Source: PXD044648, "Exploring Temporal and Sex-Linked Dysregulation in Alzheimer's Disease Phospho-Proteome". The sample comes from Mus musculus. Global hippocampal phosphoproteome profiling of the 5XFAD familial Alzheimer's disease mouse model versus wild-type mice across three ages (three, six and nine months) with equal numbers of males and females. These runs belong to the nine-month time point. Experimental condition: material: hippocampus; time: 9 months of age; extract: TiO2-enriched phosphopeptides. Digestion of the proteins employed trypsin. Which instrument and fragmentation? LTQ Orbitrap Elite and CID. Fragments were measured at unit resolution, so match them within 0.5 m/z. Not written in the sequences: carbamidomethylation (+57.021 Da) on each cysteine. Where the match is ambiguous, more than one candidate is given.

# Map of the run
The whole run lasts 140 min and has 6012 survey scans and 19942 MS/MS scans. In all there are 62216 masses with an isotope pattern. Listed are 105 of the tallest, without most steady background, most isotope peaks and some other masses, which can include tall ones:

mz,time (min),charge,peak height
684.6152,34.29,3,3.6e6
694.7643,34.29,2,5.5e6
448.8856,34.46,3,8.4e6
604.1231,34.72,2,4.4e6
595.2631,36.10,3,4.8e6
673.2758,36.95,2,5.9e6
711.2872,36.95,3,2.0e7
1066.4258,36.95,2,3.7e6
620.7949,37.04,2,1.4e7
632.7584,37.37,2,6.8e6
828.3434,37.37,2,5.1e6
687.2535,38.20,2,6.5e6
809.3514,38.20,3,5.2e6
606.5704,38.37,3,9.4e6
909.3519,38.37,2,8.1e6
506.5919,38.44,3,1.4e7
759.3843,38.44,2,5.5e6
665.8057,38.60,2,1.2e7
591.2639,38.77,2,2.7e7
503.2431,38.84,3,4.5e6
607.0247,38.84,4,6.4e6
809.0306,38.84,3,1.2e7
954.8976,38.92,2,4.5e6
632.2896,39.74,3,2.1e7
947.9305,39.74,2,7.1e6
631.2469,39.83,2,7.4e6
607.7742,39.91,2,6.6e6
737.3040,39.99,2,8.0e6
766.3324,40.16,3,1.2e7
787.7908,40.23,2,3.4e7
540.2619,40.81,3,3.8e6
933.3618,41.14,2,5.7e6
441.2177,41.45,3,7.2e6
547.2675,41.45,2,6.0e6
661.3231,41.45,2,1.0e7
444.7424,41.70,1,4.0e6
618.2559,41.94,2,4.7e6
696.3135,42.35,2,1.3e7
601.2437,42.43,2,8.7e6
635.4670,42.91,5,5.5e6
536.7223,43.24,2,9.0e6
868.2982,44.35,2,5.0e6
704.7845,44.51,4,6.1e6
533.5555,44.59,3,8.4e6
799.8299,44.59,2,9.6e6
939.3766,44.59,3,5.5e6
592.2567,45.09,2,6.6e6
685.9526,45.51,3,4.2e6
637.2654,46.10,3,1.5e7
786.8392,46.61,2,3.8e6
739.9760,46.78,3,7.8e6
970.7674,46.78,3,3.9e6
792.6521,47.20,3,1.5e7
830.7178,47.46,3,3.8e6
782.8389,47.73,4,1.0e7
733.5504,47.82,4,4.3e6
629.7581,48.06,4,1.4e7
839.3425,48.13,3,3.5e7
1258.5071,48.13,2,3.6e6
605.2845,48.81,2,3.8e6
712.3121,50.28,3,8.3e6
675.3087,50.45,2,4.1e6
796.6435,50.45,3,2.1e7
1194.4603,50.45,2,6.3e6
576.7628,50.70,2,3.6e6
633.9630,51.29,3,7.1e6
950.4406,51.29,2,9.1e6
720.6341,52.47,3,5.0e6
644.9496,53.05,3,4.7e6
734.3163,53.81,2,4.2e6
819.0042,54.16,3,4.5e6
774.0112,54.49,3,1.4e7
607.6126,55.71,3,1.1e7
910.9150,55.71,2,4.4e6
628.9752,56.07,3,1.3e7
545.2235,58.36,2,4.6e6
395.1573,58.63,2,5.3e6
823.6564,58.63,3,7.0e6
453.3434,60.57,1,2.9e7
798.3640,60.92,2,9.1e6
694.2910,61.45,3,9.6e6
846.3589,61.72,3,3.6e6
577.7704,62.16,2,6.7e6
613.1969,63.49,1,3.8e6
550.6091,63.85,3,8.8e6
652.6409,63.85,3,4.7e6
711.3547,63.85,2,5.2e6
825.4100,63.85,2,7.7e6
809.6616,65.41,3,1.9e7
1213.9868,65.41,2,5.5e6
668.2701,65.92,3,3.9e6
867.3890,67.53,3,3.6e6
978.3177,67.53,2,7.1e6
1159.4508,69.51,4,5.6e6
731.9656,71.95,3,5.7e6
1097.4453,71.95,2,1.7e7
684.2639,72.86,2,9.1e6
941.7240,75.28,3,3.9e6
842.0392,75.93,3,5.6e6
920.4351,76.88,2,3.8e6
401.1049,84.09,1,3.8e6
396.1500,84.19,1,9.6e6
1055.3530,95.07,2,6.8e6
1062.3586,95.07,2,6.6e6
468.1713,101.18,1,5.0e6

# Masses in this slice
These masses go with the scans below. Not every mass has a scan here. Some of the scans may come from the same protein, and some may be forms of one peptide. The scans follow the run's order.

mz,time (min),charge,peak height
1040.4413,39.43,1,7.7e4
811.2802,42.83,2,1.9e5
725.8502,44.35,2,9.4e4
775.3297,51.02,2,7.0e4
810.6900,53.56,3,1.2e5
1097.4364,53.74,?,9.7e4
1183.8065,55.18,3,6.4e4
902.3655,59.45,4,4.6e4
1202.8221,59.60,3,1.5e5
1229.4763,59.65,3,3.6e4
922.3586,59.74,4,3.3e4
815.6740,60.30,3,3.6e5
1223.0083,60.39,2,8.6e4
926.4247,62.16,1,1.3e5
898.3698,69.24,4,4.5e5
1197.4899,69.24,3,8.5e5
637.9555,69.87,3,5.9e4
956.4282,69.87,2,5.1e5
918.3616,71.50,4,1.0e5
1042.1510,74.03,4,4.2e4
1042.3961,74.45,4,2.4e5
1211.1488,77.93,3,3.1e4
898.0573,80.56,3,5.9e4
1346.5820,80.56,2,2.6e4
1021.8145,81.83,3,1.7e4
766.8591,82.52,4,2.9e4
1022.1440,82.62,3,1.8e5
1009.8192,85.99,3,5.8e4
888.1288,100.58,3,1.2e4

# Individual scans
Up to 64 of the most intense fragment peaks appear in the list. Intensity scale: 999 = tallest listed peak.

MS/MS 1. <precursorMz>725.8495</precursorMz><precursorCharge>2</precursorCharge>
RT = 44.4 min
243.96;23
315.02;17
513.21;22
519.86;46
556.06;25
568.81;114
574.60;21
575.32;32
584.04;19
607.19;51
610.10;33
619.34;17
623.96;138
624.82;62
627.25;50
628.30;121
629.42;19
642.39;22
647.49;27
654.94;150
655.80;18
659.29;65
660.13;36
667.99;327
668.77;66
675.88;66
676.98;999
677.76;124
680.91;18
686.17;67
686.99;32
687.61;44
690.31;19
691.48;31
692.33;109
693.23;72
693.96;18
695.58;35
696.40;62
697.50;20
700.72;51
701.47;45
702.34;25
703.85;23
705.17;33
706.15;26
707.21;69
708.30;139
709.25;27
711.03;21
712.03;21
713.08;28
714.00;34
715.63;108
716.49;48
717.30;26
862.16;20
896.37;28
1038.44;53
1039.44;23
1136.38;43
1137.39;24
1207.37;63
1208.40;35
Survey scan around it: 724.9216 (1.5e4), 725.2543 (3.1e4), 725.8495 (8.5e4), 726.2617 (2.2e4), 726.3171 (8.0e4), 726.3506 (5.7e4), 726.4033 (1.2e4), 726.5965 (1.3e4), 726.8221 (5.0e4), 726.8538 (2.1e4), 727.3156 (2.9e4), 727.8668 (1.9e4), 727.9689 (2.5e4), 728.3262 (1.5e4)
Ions assigned:
- prec-H3PO4 2+, 676.98
- y10-H2O 2+, 623.96
- y9 2+, 568.81
- y9-H3PO4, 1038.44
- y5, 642.39
Possible sequences:
- SVQPTS(ph)EERIPK (tentative, 60%)
- SVQPT(ph)SEERIPK (tentative, 40%)
Same sequence; the site is what is uncertain.
Protein: Septin-9 (Septin9, Q80UG5)

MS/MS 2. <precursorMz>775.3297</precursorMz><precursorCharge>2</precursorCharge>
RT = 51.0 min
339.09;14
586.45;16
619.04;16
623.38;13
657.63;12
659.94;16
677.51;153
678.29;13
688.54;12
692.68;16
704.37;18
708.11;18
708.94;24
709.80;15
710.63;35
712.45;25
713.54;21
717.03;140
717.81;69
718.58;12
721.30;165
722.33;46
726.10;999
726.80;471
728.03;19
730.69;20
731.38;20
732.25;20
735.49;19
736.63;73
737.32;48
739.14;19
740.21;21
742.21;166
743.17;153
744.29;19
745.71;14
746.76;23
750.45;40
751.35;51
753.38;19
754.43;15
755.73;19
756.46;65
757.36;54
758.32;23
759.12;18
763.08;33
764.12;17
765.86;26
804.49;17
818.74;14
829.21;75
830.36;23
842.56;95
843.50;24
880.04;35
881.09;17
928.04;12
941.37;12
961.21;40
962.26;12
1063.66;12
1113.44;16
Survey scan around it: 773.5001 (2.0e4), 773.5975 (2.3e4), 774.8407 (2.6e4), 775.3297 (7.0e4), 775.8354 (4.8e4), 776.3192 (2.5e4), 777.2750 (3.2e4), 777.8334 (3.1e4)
Ions assigned:
- prec-H3PO4 2+, 726.10
- b7, 721.30
- y7, 829.21
- b7 M+1, 722.33
- y7-H3PO4, 731.38
- b7-H3PO4, 623.38
Possible sequences:
- RLS(ph)GGAVPSAS(ph)MTR (doubtful, 35%)
- RLS(ph)GGAVPSASMT(ph)R (doubtful, 35%)
- RLS(ph)GGAVPS(ph)ASMTR (doubtful, 20%)
Same sequence; the site is what is uncertain.
Protein: Protein NDRG4 (Ndrg4, Q8BTG7)

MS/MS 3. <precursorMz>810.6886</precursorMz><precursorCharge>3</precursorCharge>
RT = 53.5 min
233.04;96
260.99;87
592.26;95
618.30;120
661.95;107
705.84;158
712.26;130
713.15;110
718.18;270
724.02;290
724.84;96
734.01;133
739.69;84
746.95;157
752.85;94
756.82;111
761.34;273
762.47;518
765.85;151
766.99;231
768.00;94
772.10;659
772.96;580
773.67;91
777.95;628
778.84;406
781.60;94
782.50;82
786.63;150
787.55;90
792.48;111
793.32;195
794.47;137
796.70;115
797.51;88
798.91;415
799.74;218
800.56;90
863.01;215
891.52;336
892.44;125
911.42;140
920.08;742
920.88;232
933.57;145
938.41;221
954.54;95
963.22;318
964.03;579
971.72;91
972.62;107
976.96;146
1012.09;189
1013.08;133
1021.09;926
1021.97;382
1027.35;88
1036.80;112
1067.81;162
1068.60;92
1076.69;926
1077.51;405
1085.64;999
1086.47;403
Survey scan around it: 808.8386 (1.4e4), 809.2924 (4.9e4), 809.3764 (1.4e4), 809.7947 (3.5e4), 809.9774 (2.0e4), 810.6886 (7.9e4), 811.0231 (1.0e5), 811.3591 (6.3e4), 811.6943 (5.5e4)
Ions assigned:
- y23 2+, 1085.64
- b11 or y22 2+, 1021.09
- y20 2+, 920.08
- prec-H3PO4 3+, 777.95
- b10, 964.03
- y16 2+, 762.47
- y19 2+, 891.52
- y21 2+, 963.22
- y23 3+, 724.02
- y18 2+, 863.01
- b17 2+, 746.95
- y15 2+, 734.01
- y17-H3PO4 2+, 756.82
- y13 2+, 661.95
- y22-H3PO4 2+, 971.72
- b2, 260.99
Possible sequences:
- LFEDSGGNSGGSGGGGRPTLSS(ph)PEK (leaning, 65%)
- LFEDSGGNSGGSGGGGRPTLS(ph)SPEK (doubtful, 25%)
- LFEDSGGNSGGSGGGGRPT(ph)LSSPEK (doubtful, 5%)
Same sequence; the site is what is uncertain.
Protein: SLIT and NTRK-like protein 3 (Slitrk3, Q810B9)

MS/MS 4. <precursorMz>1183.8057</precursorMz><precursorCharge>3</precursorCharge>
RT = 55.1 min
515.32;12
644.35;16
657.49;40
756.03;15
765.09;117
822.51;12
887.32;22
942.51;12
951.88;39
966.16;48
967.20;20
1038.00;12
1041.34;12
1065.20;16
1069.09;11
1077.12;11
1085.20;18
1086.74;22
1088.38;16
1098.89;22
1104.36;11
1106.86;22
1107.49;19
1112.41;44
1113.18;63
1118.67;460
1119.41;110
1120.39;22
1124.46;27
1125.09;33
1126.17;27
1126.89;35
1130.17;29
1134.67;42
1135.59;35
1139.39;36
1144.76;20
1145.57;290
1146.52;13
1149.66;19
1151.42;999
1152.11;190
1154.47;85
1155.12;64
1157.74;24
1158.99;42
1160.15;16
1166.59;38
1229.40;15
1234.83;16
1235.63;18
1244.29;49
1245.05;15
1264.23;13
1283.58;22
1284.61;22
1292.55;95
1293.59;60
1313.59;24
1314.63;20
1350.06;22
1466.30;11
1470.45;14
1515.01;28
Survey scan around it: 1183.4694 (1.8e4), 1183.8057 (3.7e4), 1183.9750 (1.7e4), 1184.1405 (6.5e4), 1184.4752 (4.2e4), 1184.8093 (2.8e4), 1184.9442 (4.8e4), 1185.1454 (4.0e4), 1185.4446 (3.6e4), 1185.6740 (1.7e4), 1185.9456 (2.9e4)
Ions assigned: -
Possible sequences: unidentified

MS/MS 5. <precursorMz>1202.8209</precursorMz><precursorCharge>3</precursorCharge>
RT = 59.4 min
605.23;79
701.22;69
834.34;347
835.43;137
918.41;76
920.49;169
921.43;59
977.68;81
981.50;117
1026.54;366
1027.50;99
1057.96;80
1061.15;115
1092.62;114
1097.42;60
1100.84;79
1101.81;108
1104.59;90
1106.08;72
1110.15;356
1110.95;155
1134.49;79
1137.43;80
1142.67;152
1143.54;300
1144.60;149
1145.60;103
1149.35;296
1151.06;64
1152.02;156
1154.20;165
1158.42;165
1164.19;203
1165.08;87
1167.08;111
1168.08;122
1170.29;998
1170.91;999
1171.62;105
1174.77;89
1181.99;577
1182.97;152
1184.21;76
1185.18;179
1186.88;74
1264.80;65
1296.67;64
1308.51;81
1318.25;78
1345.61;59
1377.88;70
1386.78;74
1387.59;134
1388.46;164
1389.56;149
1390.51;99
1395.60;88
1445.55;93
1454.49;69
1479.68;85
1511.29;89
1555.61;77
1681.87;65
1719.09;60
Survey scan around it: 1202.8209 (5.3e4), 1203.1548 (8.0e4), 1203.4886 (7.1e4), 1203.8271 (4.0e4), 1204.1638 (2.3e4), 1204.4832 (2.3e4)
Ions assigned:
- prec-H3PO4 3+, 1170.29
- y18 2+ or b20 2+, 1026.54
- y19 2+, 1110.15
- y7, 834.34
- y16 2+, 920.49
- y20-H2O 2+, 1158.42
- b14, 1388.46
- b14 M+1, 1389.56
- y8, 981.50
- y19-H3PO4 2+ or y29-H3PO4 3+, 1061.15
- y27 2+, 1511.29
- y12, 1395.60
- y11, 1308.51
- b20-H3PO4 2+ or y17 2+, 977.68
- b27-H3PO4 2+, 1386.78
- b7, 701.22
- b32-H3PO4 2+, 1681.87
- b25-H3PO4 2+, 1264.80
- y24-H3PO4 2+, 1296.67
- b21-H2O 2+, 1097.42
- y24 2+, 1345.61
Possible sequences:
- GPSSQEDESGGLEDS(ph)PDRGACSTPEM(ox)PQFESVK (confident, 99%)
Protein: Erythrocyte membrane protein band 4.1 like 1 (Epb41l1, E9PV14)

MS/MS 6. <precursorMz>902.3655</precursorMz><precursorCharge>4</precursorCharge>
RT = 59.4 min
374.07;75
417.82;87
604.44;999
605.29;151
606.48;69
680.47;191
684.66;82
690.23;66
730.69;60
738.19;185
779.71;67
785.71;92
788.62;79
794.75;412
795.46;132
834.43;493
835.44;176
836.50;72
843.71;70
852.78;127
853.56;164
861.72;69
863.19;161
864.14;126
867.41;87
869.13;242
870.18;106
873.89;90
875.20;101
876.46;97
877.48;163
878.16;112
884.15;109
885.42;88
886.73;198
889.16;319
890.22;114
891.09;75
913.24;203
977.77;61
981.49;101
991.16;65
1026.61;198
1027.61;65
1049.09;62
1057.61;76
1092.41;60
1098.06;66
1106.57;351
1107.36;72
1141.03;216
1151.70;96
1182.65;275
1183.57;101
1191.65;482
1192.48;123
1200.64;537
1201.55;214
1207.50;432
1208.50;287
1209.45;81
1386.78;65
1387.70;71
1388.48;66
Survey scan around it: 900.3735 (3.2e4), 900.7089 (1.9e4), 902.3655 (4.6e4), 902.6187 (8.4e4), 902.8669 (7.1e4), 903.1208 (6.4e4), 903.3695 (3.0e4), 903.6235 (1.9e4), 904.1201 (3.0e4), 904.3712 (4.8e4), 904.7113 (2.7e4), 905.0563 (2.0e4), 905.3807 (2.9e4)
Ions assigned:
- y10 2+, 604.44
- b23 2+, 1200.64
- y7, 834.43
- b23-H2O 2+, 1191.65
- y10, 1207.50
- b21 2+, 1106.57
- y10 M+1, 1208.50
- b22-H2O 2+, 1141.03
- b18-H3PO4 2+, 913.24
- y18 2+ or b20 2+, 1026.61
- prec-H3PO4 4+, 878.16
- b17 2+, 884.15
- y8, 981.49
- b23-H3PO4 2+ or y31 3+, 1151.70
- y7 2+, 417.82
- b21-H3PO4 2+, 1057.61
- b19 2+, 991.16
- b27-H3PO4 2+, 1386.78
- y9-H2O, 1092.41
Possible sequences:
- GPSSQEDESGGLEDS(ph)PDRGACSTPEM(ox)PQFESVK (doubtful, 35%)
- GPSS(ph)QEDESGGLEDSPDRGACSTPEM(ox)PQFESVK (doubtful, 20%)
- GPS(ph)SQEDESGGLEDSPDRGACSTPEM(ox)PQFESVK (doubtful, 20%)
- GPSSQEDES(ph)GGLEDSPDRGACSTPEM(ox)PQFESVK (doubtful, 10%)
Same sequence; the site is what is uncertain.
Protein: Erythrocyte membrane protein band 4.1 like 1 (Epb41l1, E9PV14)

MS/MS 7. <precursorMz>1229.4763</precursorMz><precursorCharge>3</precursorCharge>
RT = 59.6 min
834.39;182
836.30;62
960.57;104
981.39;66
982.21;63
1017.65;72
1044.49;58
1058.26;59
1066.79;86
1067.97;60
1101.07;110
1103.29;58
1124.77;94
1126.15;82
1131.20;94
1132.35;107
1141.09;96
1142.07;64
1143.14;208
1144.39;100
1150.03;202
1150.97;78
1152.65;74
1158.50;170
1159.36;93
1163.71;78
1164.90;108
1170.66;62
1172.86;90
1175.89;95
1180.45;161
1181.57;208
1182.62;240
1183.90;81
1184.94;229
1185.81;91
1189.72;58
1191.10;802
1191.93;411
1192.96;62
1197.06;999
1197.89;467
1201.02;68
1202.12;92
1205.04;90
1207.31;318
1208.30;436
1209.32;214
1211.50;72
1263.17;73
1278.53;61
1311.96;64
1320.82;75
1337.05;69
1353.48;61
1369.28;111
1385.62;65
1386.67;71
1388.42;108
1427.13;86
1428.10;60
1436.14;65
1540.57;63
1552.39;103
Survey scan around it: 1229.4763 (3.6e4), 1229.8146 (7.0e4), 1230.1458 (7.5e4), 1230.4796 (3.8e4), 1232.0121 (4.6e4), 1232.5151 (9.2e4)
Ions assigned:
- prec-H3PO4 3+, 1197.06
- b23-H3PO4 2+, 1191.10
- y10 or y20 2+, 1207.31
- y19 2+ or b22 2+, 1150.03
- y7, 834.39
- y20-H3PO4 2+, 1158.50
- b22-H3PO4 2+ or y19-H3PO4 2+, 1101.07
- y11 or b14, 1388.42
- y16 2+, 960.57
- b26 2+, 1427.13
- y18 2+, 1066.79
- y8, 981.39
- y24 2+, 1385.62
- b25 2+, 1353.48
Possible sequences:
- GPSSQEDESGGLEDS(ph)PDRGACST(ph)PEM(ox)PQFESVK (tentative, 50%)
- GPSSQEDESGGLEDS(ph)PDRGACS(ph)TPEM(ox)PQFESVK (tentative, 40%)
Same sequence; the site is what is uncertain.
Protein: Erythrocyte membrane protein band 4.1 like 1 (Epb41l1, E9PV14)

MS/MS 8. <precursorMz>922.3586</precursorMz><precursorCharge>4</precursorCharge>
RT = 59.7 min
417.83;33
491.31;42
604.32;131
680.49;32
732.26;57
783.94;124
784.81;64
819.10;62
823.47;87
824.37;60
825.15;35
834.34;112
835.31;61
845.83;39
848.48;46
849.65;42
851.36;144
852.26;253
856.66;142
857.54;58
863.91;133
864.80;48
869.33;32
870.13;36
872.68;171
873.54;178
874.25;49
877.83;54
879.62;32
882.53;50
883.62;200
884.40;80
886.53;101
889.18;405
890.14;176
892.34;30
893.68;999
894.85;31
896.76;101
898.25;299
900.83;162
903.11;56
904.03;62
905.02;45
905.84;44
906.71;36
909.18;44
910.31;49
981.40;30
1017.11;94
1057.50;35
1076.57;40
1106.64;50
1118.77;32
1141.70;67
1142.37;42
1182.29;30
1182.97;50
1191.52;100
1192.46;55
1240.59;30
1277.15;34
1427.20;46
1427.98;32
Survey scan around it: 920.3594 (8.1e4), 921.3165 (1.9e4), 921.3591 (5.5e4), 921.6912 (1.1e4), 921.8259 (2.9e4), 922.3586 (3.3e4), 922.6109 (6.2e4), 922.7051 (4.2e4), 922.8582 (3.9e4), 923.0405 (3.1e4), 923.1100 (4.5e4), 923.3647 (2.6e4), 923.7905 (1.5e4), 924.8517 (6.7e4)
Ions assigned:
- y25-H3PO4 3+, 893.68
- prec-H3PO4 4+, 898.25
- y10 2+, 604.32
- y7, 834.34
- b23-H3PO4 2+, 1191.52
- y7 M+1, 835.31
- y21-H3PO4 2+, 1182.97
- b8, 910.31
- b8-H2O, 892.34
- y8, 981.40
Possible sequences:
- GPSS(ph)QEDESGGLEDS(ph)PDRGACSTPEM(ox)PQFESVK (doubtful, 10%)
- GPS(ph)SQEDESGGLEDS(ph)PDRGACSTPEM(ox)PQFESVK (doubtful, 10%)
- GPSS(ph)QEDESGGLEDSPDRGACST(ph)PEM(ox)PQFESVK (doubtful, 10%)
- GPS(ph)SQEDESGGLEDSPDRGACST(ph)PEM(ox)PQFESVK (doubtful, 10%)
Same sequence; the site is what is uncertain.
Protein: Erythrocyte membrane protein band 4.1 like 1 (Epb41l1, E9PV14), if the peptide is right

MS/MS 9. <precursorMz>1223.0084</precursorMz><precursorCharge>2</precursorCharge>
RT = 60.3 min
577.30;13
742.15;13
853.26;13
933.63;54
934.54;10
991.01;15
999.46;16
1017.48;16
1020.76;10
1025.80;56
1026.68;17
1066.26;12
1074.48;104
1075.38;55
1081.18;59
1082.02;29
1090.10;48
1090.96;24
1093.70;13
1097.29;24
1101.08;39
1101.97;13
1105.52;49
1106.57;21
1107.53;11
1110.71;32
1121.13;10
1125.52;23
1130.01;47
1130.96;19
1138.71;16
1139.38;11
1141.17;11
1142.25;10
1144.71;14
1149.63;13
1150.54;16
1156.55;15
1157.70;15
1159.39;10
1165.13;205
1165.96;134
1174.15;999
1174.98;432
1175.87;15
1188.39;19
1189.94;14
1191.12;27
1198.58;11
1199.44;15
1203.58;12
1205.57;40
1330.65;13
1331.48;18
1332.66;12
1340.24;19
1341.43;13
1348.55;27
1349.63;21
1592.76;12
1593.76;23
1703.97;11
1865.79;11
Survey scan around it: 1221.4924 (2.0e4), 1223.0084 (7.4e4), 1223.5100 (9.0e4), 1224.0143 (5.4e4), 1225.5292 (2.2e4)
Ions assigned:
- prec-H3PO4 2+, 1174.15
- y18 2+, 1074.48
- y16 2+, 933.63
- y9, 1105.52
- y19-H3PO4 2+, 1090.10
- y19-H2O 2+, 1130.01
- b20-H3PO4 2+, 1101.08
- y11, 1348.55
- b10, 1097.29
- y9 M+1, 1106.57
- y11 M+1, 1349.63
Possible sequences:
- APES(ph)DTGDEDQDQERDAVFLK (confident, 98%)
Protein: Erythrocyte membrane protein band 4.1 like 1 (Epb41l1, E9PV14)

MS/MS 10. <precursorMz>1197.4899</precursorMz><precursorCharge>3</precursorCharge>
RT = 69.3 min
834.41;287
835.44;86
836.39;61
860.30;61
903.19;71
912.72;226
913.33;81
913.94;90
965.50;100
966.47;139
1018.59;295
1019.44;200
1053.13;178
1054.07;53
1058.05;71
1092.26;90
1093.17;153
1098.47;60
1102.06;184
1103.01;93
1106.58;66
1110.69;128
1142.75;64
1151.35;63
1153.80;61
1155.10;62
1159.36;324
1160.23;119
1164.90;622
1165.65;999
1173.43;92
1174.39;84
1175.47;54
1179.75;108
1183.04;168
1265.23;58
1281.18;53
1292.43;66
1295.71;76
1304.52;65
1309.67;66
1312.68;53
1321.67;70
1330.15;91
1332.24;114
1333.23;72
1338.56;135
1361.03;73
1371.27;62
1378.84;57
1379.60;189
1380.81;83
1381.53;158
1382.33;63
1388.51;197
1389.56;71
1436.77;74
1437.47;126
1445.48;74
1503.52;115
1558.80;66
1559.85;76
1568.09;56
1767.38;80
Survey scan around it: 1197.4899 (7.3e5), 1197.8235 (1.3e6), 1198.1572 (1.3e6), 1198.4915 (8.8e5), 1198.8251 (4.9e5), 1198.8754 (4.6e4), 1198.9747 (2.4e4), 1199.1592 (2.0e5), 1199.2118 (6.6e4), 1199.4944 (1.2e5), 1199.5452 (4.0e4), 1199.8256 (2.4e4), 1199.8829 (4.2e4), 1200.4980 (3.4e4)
Against scan 5, the neutral mass is about 15.99 Da lighter. Shared peaks include that scan's b14 and y7. Moved by the same mass, divided by the ion's charge: that scan's y8 to 965.50, y11 to 1292.43, y12 to 1379.60, y16 2+ to 912.72, y19 2+ to 1102.06.
Ions assigned:
- prec-H3PO4 3+, 1164.90
- y20 2+, 1159.36
- y18 2+, 1018.59
- y7, 834.41
- y16 2+, 912.72
- b14, 1388.51
- y12, 1379.60
- y19 2+, 1102.06
- y19-H3PO4 2+, 1053.13
- y25 2+, 1381.53
- y19-H2O 2+, 1093.17
- y20-H3PO4 2+, 1110.69
- y27 2+, 1503.52
- y25-H3PO4 2+, 1332.24
- y8, 965.50
- b26-H3PO4 2+, 1330.15
- b18-H3PO4 2+, 913.33
- y32 2+, 1767.38
- y26 2+, 1445.48
- b14 M+1, 1389.56
- b21 2+, 1106.58
- y11, 1292.43
- b25-H2O 2+, 1304.52
- b23-H3PO4 2+, 1151.35
Possible sequences:
- GPSSQEDESGGLEDS(ph)PDRGACSTPEMPQFESVK (fairly confident, 90%)
Protein: Erythrocyte membrane protein band 4.1 like 1 (Epb41l1, E9PV14)

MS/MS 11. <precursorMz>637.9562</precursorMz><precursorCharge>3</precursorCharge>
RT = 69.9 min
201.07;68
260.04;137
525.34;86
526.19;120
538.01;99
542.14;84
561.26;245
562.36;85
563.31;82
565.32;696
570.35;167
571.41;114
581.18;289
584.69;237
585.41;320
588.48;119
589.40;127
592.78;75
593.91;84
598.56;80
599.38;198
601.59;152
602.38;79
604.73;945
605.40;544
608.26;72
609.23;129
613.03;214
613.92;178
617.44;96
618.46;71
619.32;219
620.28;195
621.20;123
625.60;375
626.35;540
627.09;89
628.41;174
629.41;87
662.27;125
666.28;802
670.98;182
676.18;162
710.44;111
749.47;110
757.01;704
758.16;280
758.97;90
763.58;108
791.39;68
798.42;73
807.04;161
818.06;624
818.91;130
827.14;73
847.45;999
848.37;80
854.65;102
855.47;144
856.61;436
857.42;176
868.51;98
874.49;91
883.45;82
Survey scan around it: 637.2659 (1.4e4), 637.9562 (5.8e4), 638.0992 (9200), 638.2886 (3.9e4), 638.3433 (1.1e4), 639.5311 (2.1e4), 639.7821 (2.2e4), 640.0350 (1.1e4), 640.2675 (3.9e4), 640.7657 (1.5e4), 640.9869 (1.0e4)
Ions assigned:
- y11 2+, 666.28
- b15-H2O 2+, 818.06
- prec-H3PO4 3+, 605.40
- y15 2+, 856.61
- b11 2+, 625.60
- b6, 581.18
- y5, 561.26
- y10 2+, 601.59
- y2, 260.04
- y6, 662.27
- b7, 710.44
- y5 M+1, 562.36
- b16 2+, 883.45
- y10-H2O 2+, 592.78
- b15 2+, 827.14
- y7, 791.39
- b2, 201.07
Possible sequences:
- SLPVALES(ph)DEETGDELK (confident, 99%)
Protein: Junctophilin-3 (Jph3, Q9ET77)

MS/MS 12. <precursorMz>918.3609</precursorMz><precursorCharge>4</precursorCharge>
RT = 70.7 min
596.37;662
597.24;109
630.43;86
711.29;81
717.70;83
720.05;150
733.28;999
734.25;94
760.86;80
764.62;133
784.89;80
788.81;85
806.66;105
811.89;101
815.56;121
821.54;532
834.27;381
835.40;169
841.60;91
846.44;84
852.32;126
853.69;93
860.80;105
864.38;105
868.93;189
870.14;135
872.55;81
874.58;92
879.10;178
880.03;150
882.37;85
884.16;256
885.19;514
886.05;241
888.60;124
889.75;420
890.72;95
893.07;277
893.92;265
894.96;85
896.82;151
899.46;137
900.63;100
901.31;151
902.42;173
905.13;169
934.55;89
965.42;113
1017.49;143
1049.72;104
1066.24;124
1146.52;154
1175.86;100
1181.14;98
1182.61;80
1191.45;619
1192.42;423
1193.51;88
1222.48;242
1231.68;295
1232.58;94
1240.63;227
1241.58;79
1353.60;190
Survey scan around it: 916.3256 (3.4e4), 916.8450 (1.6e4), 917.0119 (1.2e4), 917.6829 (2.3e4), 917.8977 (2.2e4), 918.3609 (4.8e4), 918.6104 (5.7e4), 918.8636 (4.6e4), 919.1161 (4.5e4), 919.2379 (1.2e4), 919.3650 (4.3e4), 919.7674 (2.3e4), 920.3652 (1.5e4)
Ions assigned:
- y10 2+, 596.37
- y10, 1191.45
- y22-H3PO4 3+, 821.54
- y10 M+1, 1192.42
- y7, 834.27
- b23 2+, 1240.63
- y7 M+1, 835.40
- b21 2+, 1146.52
- b20-H3PO4 2+, 1017.49
- b20 2+, 1066.24
- y8, 965.42
Possible sequences:
- GPSS(ph)QEDESGGLEDS(ph)PDRGACSTPEMPQFESVK (doubtful, 35%)
- GPS(ph)SQEDESGGLEDS(ph)PDRGACSTPEMPQFESVK (doubtful, 30%)
- GPSSQEDES(ph)GGLEDS(ph)PDRGACSTPEMPQFESVK (doubtful, 10%)
Same sequence; the site is what is uncertain.
Protein: Erythrocyte membrane protein band 4.1 like 1 (Epb41l1, E9PV14), if the peptide is right

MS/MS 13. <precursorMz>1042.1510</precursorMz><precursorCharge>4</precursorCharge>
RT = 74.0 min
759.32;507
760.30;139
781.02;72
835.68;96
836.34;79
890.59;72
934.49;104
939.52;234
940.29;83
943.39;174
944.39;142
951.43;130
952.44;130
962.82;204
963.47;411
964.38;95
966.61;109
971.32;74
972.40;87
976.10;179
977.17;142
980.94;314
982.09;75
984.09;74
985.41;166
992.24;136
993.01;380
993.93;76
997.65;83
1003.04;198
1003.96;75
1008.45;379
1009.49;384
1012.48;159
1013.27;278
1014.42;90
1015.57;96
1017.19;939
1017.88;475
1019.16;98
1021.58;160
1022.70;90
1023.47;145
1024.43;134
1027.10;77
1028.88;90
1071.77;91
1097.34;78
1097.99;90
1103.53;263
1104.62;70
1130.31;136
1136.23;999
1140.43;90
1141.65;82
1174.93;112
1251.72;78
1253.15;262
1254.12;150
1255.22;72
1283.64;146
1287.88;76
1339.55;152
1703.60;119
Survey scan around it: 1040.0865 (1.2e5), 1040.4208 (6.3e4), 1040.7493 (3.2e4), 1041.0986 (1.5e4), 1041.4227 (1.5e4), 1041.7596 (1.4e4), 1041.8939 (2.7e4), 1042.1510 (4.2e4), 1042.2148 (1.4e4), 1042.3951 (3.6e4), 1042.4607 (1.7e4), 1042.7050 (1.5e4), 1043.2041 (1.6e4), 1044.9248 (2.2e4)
Ions assigned: -
Possible sequences: unknown

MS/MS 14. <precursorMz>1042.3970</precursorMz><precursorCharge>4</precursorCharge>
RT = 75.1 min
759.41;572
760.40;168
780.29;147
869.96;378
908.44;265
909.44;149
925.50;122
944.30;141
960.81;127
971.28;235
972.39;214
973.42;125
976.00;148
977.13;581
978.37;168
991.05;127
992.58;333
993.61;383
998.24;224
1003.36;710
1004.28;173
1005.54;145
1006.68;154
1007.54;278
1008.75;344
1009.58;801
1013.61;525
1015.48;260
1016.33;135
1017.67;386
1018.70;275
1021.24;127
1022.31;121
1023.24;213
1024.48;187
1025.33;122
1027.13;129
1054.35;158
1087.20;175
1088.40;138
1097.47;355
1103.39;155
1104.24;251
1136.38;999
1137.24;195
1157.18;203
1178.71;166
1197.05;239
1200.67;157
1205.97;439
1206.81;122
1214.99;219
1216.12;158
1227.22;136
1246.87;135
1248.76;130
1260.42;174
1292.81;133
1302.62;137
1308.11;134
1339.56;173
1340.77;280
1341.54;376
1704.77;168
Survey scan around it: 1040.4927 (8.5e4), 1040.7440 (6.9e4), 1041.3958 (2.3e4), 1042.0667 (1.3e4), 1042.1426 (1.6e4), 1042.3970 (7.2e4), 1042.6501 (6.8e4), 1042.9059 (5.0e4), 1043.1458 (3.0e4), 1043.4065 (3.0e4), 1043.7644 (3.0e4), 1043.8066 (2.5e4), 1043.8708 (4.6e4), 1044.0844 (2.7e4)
Ions assigned: -
Possible sequences: unknown

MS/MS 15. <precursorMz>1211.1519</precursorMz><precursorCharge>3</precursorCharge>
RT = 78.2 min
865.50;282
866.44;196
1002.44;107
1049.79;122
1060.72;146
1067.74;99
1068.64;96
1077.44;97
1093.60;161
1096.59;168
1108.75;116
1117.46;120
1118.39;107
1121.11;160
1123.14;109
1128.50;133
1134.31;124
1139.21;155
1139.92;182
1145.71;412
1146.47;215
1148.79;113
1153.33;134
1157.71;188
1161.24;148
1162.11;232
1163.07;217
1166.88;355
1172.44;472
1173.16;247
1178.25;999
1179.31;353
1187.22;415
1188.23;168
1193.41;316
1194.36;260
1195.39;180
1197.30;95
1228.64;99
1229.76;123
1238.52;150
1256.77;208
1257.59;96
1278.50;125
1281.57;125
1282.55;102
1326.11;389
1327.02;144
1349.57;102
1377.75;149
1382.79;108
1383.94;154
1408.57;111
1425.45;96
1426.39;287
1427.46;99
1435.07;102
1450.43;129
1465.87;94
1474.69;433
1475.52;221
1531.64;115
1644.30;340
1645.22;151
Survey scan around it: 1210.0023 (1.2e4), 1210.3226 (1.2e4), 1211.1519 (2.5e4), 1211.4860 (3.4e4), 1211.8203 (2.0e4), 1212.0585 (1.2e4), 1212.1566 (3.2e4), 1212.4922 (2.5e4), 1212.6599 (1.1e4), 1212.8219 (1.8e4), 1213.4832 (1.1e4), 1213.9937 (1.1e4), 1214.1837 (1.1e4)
Ions assigned:
- prec-H3PO4 3+, 1178.25
- y7, 865.50
- y7 M+1, 866.44
- y9, 1093.60
- b11-H2O, 1238.52
- y23 2+, 1377.75
- y11, 1281.57
- b13-H2O, 1408.57
- y12, 1382.79
- y24 2+, 1435.07
- y11 M+1, 1282.55
Possible sequences:
- EQTGQM(ox)ADHLEGLS(ph)S(ph)DDEETSTDITNFNLEK picked at isotope +1 (tentative, 55%)
- EQTGQM(ox)ADHLEGLS(ph)SDDEET(ph)STDITNFNLEK picked at isotope +1 (doubtful, 5%)
- EQTGQM(ox)ADHLEGLSS(ph)DDEET(ph)STDITNFNLEK picked at isotope +1 (doubtful, 5%)
Same sequence; the site is what is uncertain.
Protein: PAX3- and PAX7-binding protein 1 (Paxbp1, P58501), if the peptide is right

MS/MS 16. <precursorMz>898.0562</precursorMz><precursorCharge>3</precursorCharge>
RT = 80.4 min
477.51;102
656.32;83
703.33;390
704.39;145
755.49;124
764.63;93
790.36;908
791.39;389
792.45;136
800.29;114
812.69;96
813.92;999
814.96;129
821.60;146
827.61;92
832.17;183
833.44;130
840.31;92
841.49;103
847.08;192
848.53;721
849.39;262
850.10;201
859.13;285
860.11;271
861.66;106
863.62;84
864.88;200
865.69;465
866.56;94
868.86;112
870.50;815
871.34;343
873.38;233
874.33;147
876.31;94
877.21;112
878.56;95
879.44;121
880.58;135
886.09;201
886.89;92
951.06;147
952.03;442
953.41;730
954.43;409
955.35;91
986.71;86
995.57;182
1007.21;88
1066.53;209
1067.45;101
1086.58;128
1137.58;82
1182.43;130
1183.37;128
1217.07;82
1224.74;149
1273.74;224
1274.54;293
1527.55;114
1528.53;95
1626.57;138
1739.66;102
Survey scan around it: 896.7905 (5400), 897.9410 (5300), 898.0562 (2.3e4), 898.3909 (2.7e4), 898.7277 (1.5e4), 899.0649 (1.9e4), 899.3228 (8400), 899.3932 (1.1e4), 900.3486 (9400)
Ions assigned:
- b14 2+, 813.92
- y7, 790.36
- b15 2+, 870.50
- y8, 953.41
- prec-H3PO4 3+, 865.69
- b16 2+, 952.03
- y8 M+1, 954.43
- y6, 703.33
- y7 M+1, 791.39
- b22 2+, 1273.74
- y9, 1066.53
- b17 2+, 995.57
- b22-H3PO4 2+, 1224.74
- b15-H3PO4 2+, 821.60
- y6 M+1, 704.39
- b14, 1626.57
- b10, 1182.43
- b13, 1527.55
- b15, 1739.66
- y9 M+1, 1067.45
- y14 2+, 812.69
- b13 2+ or b14-H3PO4 2+, 764.63
- b11 2+, 656.32
Possible sequences:
- LENEGS(ph)DEDIETDVLYSPQM(ox)ALK (fairly confident, 90%)
Protein: Protein O-GlcNAcase (Oga, Q9EQQ9)

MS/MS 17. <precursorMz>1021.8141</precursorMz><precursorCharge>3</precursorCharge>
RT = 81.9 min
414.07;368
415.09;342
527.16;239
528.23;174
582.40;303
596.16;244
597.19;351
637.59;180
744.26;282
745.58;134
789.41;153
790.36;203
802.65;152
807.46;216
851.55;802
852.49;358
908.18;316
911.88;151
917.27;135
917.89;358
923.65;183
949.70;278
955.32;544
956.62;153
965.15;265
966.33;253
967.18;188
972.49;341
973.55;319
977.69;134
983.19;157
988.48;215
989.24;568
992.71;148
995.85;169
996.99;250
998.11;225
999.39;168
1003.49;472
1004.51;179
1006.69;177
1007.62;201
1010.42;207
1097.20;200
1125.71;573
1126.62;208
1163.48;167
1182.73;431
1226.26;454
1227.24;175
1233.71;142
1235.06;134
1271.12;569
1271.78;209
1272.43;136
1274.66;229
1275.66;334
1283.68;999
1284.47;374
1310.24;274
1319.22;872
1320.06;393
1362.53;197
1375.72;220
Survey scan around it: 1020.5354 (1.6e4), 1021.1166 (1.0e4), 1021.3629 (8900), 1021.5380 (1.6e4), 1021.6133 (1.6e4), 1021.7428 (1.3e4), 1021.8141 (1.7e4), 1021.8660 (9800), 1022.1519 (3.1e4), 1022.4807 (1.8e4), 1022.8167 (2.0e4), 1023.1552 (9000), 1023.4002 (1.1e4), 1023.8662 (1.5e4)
Ions assigned:
- y23 2+, 1283.68
- y24 2+, 1319.22
- y15 2+, 851.55
- y20 2+, 1125.71
- prec-H3PO4 3+, 989.24
- y26 3+, 955.32
- y22 2+, 1226.26
- y21 2+, 1182.73
- y16 2+, 908.18
- y10 2+, 582.40
- y7-H3PO4, 744.26
- y17 2+, 965.15
- y25 2+, 1375.72
- y19 2+, 1097.20
- b13, 1362.53
- b19 2+, 999.39
- y10, 1163.48
- y15-H3PO4 2+ or y14 2+, 802.65
- y13 2+, 745.58
Possible sequences:
- SLLLADSNGYTNLPDVVQPSHS(ph)PTENSK (leaning, 65%)
- SLLLADSNGYTNLPDVVQPSHSPTENS(ph)K (doubtful, 15%)
- SLLLADSNGYTNLPDVVQPS(ph)HSPTENSK (doubtful, 10%)
- SLLLADSNGYTNLPDVVQPSHSPT(ph)ENSK (doubtful, 5%)
Same sequence; the site is what is uncertain.
Protein: Misshapen-like kinase 1 (Mink1, Q9JM52)

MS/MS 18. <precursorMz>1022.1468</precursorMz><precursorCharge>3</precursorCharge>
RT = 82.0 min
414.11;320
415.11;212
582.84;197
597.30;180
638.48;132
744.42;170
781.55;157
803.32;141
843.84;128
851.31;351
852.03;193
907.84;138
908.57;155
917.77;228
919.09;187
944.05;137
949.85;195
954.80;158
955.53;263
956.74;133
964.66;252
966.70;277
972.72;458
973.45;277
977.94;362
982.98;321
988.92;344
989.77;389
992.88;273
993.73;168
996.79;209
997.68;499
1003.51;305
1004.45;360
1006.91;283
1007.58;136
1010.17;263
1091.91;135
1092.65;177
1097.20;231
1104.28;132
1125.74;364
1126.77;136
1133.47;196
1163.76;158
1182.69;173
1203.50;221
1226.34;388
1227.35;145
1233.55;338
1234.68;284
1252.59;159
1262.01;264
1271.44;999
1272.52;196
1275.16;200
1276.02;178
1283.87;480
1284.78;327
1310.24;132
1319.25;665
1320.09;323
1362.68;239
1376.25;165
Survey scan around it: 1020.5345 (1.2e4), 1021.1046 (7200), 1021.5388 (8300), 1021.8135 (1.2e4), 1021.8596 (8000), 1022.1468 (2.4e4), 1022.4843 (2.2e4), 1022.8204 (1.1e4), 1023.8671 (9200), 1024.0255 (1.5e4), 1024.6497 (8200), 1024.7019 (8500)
Ions assigned:
- y24 2+, 1319.25
- y23 2+, 1283.87
- y22 2+, 1226.34
- y20 2+, 1125.74
- y15 2+, 851.31
- prec-H3PO4 3+, 988.92
- y18-H3PO4 2+, 966.70
- b13, 1362.68
- y19 2+, 1097.20
- y21 2+, 1182.69
- y7-H3PO4, 744.42
- y14 2+, 803.32
- y16 2+, 907.84
Possible sequences:
- SLLLADSNGYTNLPDVVQPSHS(ph)PTENSK picked at isotope +1 (tentative, 60%)
- SLLLADSNGYTNLPDVVQPSHSPTENS(ph)K picked at isotope +1 (doubtful, 20%)
- SLLLADSNGYTNLPDVVQPS(ph)HSPTENSK picked at isotope +1 (doubtful, 10%)
- SLLLADSNGYTNLPDVVQPSHSPT(ph)ENSK picked at isotope +1 (doubtful, 10%)
Same sequence; the site is what is uncertain.
Protein: Misshapen-like kinase 1 (Mink1, Q9JM52)

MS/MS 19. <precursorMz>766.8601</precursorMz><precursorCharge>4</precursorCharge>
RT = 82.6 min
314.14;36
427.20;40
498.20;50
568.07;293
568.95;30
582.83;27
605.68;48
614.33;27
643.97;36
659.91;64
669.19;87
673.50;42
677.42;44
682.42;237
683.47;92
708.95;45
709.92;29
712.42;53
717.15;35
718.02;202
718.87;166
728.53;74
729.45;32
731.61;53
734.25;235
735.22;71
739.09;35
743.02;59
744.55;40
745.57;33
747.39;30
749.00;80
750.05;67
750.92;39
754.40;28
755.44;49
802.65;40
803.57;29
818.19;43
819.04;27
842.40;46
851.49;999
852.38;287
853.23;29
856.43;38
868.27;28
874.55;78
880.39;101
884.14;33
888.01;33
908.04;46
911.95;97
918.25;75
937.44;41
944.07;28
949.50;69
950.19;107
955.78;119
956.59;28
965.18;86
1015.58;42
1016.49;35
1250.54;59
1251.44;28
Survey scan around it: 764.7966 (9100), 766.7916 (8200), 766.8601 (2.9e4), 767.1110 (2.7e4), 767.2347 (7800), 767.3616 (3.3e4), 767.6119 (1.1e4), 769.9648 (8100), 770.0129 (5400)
Ions assigned:
- y15 2+, 851.49
- y15 3+, 568.07
- b7-H2O or b13 2+, 682.42
- y24 3+, 880.39
- y25-H2O 3+, 911.95
- y17 2+, 965.18
- b12, 1250.54
- b5, 498.20
- y6, 755.44
- y16 2+, 908.04
- y18 2+, 1015.58
- b4, 427.20
- b12 M+1, 1251.44
Possible sequences:
- SLLLADSN(deam)GYTNLPDVVQPSHSPTENS(ph)K (tentative, 50%)
- SLLLADSNGYTN(deam)LPDVVQPSHSPTENS(ph)K (doubtful, 25%)
- SLLLADSNGYTNLPDVVQPSHS(ph)PTENSK picked at isotope +1 (doubtful, 5%)
Protein: Misshapen-like kinase 1 (Mink1, Q9JM52)

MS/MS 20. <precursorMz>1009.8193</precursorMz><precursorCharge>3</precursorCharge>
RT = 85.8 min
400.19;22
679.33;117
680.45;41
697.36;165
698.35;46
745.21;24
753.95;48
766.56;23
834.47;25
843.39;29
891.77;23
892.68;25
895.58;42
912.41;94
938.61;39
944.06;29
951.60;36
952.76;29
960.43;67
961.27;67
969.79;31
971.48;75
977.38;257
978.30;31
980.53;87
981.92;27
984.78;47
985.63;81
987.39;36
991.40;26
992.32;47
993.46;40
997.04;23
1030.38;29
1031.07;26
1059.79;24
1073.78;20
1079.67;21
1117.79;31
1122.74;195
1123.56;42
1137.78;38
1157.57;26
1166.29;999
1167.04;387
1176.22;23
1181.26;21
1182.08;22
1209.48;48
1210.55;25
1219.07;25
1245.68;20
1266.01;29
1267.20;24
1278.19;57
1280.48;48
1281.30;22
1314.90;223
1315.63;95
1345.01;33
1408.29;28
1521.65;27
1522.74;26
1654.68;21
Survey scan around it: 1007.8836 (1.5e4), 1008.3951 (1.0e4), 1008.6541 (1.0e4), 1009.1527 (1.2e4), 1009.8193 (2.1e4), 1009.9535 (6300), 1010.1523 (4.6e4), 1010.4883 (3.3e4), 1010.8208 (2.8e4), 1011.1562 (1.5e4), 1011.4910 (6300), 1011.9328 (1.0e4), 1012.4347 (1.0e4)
Ions assigned:
- y21 2+, 1166.29
- y22-H3PO4 2+, 1167.04
- prec-H3PO4 3+, 977.38
- y24 2+, 1314.90
- y20 2+, 1122.74
- b7, 697.36
- b7-H2O, 679.33
- y13 2+, 753.95
- y10, 1209.48
- b7 M+1, 698.35
- y18 2+, 1030.38
- y6, 745.21
- b4, 400.19
Possible sequences:
- GTQLPTVSPSPPVM(ox)IPTVPHTEYIEGS(ph)P (fairly confident, 90%)
- GTQLPTVSPSPPVM(ox)IPTVPHTEY(ph)IEGSP (doubtful, 5%)
Same sequence; the site is what is uncertain.
Protein: Microtubule-associated protein 6 (Map6, Q7TSJ2)

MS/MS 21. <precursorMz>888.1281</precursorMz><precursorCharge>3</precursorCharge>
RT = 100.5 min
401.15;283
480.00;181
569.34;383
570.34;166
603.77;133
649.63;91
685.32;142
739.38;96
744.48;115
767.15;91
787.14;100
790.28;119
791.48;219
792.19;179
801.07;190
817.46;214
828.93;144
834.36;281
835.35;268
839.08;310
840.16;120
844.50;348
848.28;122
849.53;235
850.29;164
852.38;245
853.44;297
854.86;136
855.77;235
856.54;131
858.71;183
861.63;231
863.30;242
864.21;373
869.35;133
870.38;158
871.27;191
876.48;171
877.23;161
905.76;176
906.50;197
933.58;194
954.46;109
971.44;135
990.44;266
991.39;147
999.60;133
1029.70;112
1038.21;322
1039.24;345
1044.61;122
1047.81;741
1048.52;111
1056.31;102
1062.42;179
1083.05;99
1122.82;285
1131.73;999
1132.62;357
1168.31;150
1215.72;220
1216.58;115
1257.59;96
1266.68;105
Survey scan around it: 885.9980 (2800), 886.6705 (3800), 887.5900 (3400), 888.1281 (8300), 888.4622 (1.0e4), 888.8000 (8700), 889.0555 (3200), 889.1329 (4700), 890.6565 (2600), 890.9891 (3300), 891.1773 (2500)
Ions assigned:
- b22 2+, 1131.73
- b20 2+, 1047.81
- y6, 569.34
- y4, 401.15
- b9, 990.44
- y9, 852.38
- b16 2+, 849.53
- prec-H3PO4 3+, 855.77
- b24 2+, 1215.72
- b15 2+, 801.07
- b18-H3PO4 2+ or b17 2+, 905.76
- y6 M+1, 570.34
- b9 M+1, 991.39
- y11-H2O, 1044.61
- b7, 790.28
- b14 2+, 744.48
- b18 2+, 954.46
Possible sequences:
- KPS(ph)PTQAAETPALDLPLPSVPAPATL (leaning, 80%)
- KPSPT(ph)QAAETPALDLPLPSVPAPATL (doubtful, 10%)
Same sequence; the site is what is uncertain.
Protein: Negative elongation factor B (Nelfb, Q8C4Y3)

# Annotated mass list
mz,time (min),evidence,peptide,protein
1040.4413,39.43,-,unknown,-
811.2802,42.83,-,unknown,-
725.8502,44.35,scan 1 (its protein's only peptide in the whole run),SVQPTS(ph)EERIPK (site uncertain),Septin9 (rests on one peptide)
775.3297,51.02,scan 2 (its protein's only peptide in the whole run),RLS(ph)GGAVPSAS(ph)MTR (site uncertain),Ndrg4 (rests on one peptide)
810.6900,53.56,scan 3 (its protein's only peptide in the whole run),LFEDSGGNSGGSGGGGRPTLSS(ph)PEK (site uncertain),Slitrk3 (rests on one peptide)
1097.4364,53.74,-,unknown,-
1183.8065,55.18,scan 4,unknown,-
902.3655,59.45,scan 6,GPSSQEDESGGLEDS(ph)PDRGACSTPEM(ox)PQFESVK (site uncertain),Epb41l1
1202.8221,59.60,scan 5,GPSSQEDESGGLEDS(ph)PDRGACSTPEM(ox)PQFESVK,Epb41l1
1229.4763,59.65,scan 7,GPSSQEDESGGLEDS(ph)PDRGACST(ph)PEM(ox)PQFESVK (site uncertain),Epb41l1
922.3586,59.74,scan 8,GPSS(ph)QEDESGGLEDS(ph)PDRGACSTPEM(ox)PQFESVK (only a guess),"Epb41l1, if the peptide is right"
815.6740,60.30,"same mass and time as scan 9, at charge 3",APES(ph)DTGDEDQDQERDAVFLK,Epb41l1
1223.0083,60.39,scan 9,APES(ph)DTGDEDQDQERDAVFLK,Epb41l1
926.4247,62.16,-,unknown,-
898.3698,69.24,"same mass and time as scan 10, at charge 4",GPSSQEDESGGLEDS(ph)PDRGACSTPEMPQFESVK,Epb41l1
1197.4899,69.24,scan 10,GPSSQEDESGGLEDS(ph)PDRGACSTPEMPQFESVK,Epb41l1
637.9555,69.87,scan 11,SLPVALES(ph)DEETGDELK,Jph3
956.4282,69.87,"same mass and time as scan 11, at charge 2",SLPVALES(ph)DEETGDELK,Jph3
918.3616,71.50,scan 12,GPSS(ph)QEDESGGLEDS(ph)PDRGACSTPEMPQFESVK (only a guess),"Epb41l1, if the peptide is right"
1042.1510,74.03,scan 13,unknown,-
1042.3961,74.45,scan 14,unknown,-
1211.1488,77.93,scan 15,EQTGQM(ox)ADHLEGLS(ph)S(ph)DDEETSTDITNFNLEK picked at isotope +1 (uncertain),"Paxbp1, if the peptide is right"
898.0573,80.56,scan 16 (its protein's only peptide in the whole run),LENEGS(ph)DEDIETDVLYSPQM(ox)ALK,Oga (rests on one peptide)
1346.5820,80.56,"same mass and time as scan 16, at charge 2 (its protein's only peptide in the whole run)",LENEGS(ph)DEDIETDVLYSPQM(ox)ALK,Oga (rests on one peptide)
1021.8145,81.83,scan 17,SLLLADSNGYTNLPDVVQPSHS(ph)PTENSK (site uncertain),Mink1
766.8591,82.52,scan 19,SLLLADSN(deam)GYTNLPDVVQPSHSPTENS(ph)K (modification uncertain),Mink1
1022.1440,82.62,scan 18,SLLLADSNGYTNLPDVVQPSHS(ph)PTENSK picked at isotope +1 (site uncertain),Mink1
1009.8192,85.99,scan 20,GTQLPTVSPSPPVM(ox)IPTVPHTEYIEGS(ph)P (site uncertain),Map6
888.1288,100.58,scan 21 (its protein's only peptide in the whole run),KPS(ph)PTQAAETPALDLPLPSVPAPATL (site uncertain),Nelfb (rests on one peptide)

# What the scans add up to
- Scans 5, 6, 7, 9 and 10: 2 peptides of Erythrocyte membrane protein band 4.1 like 1 (Epb41l1, E9PV14). These scans cover residues 1252-1272 and 1340-1372 of its 1556 residues. Scans 8 and 12 may belong here too.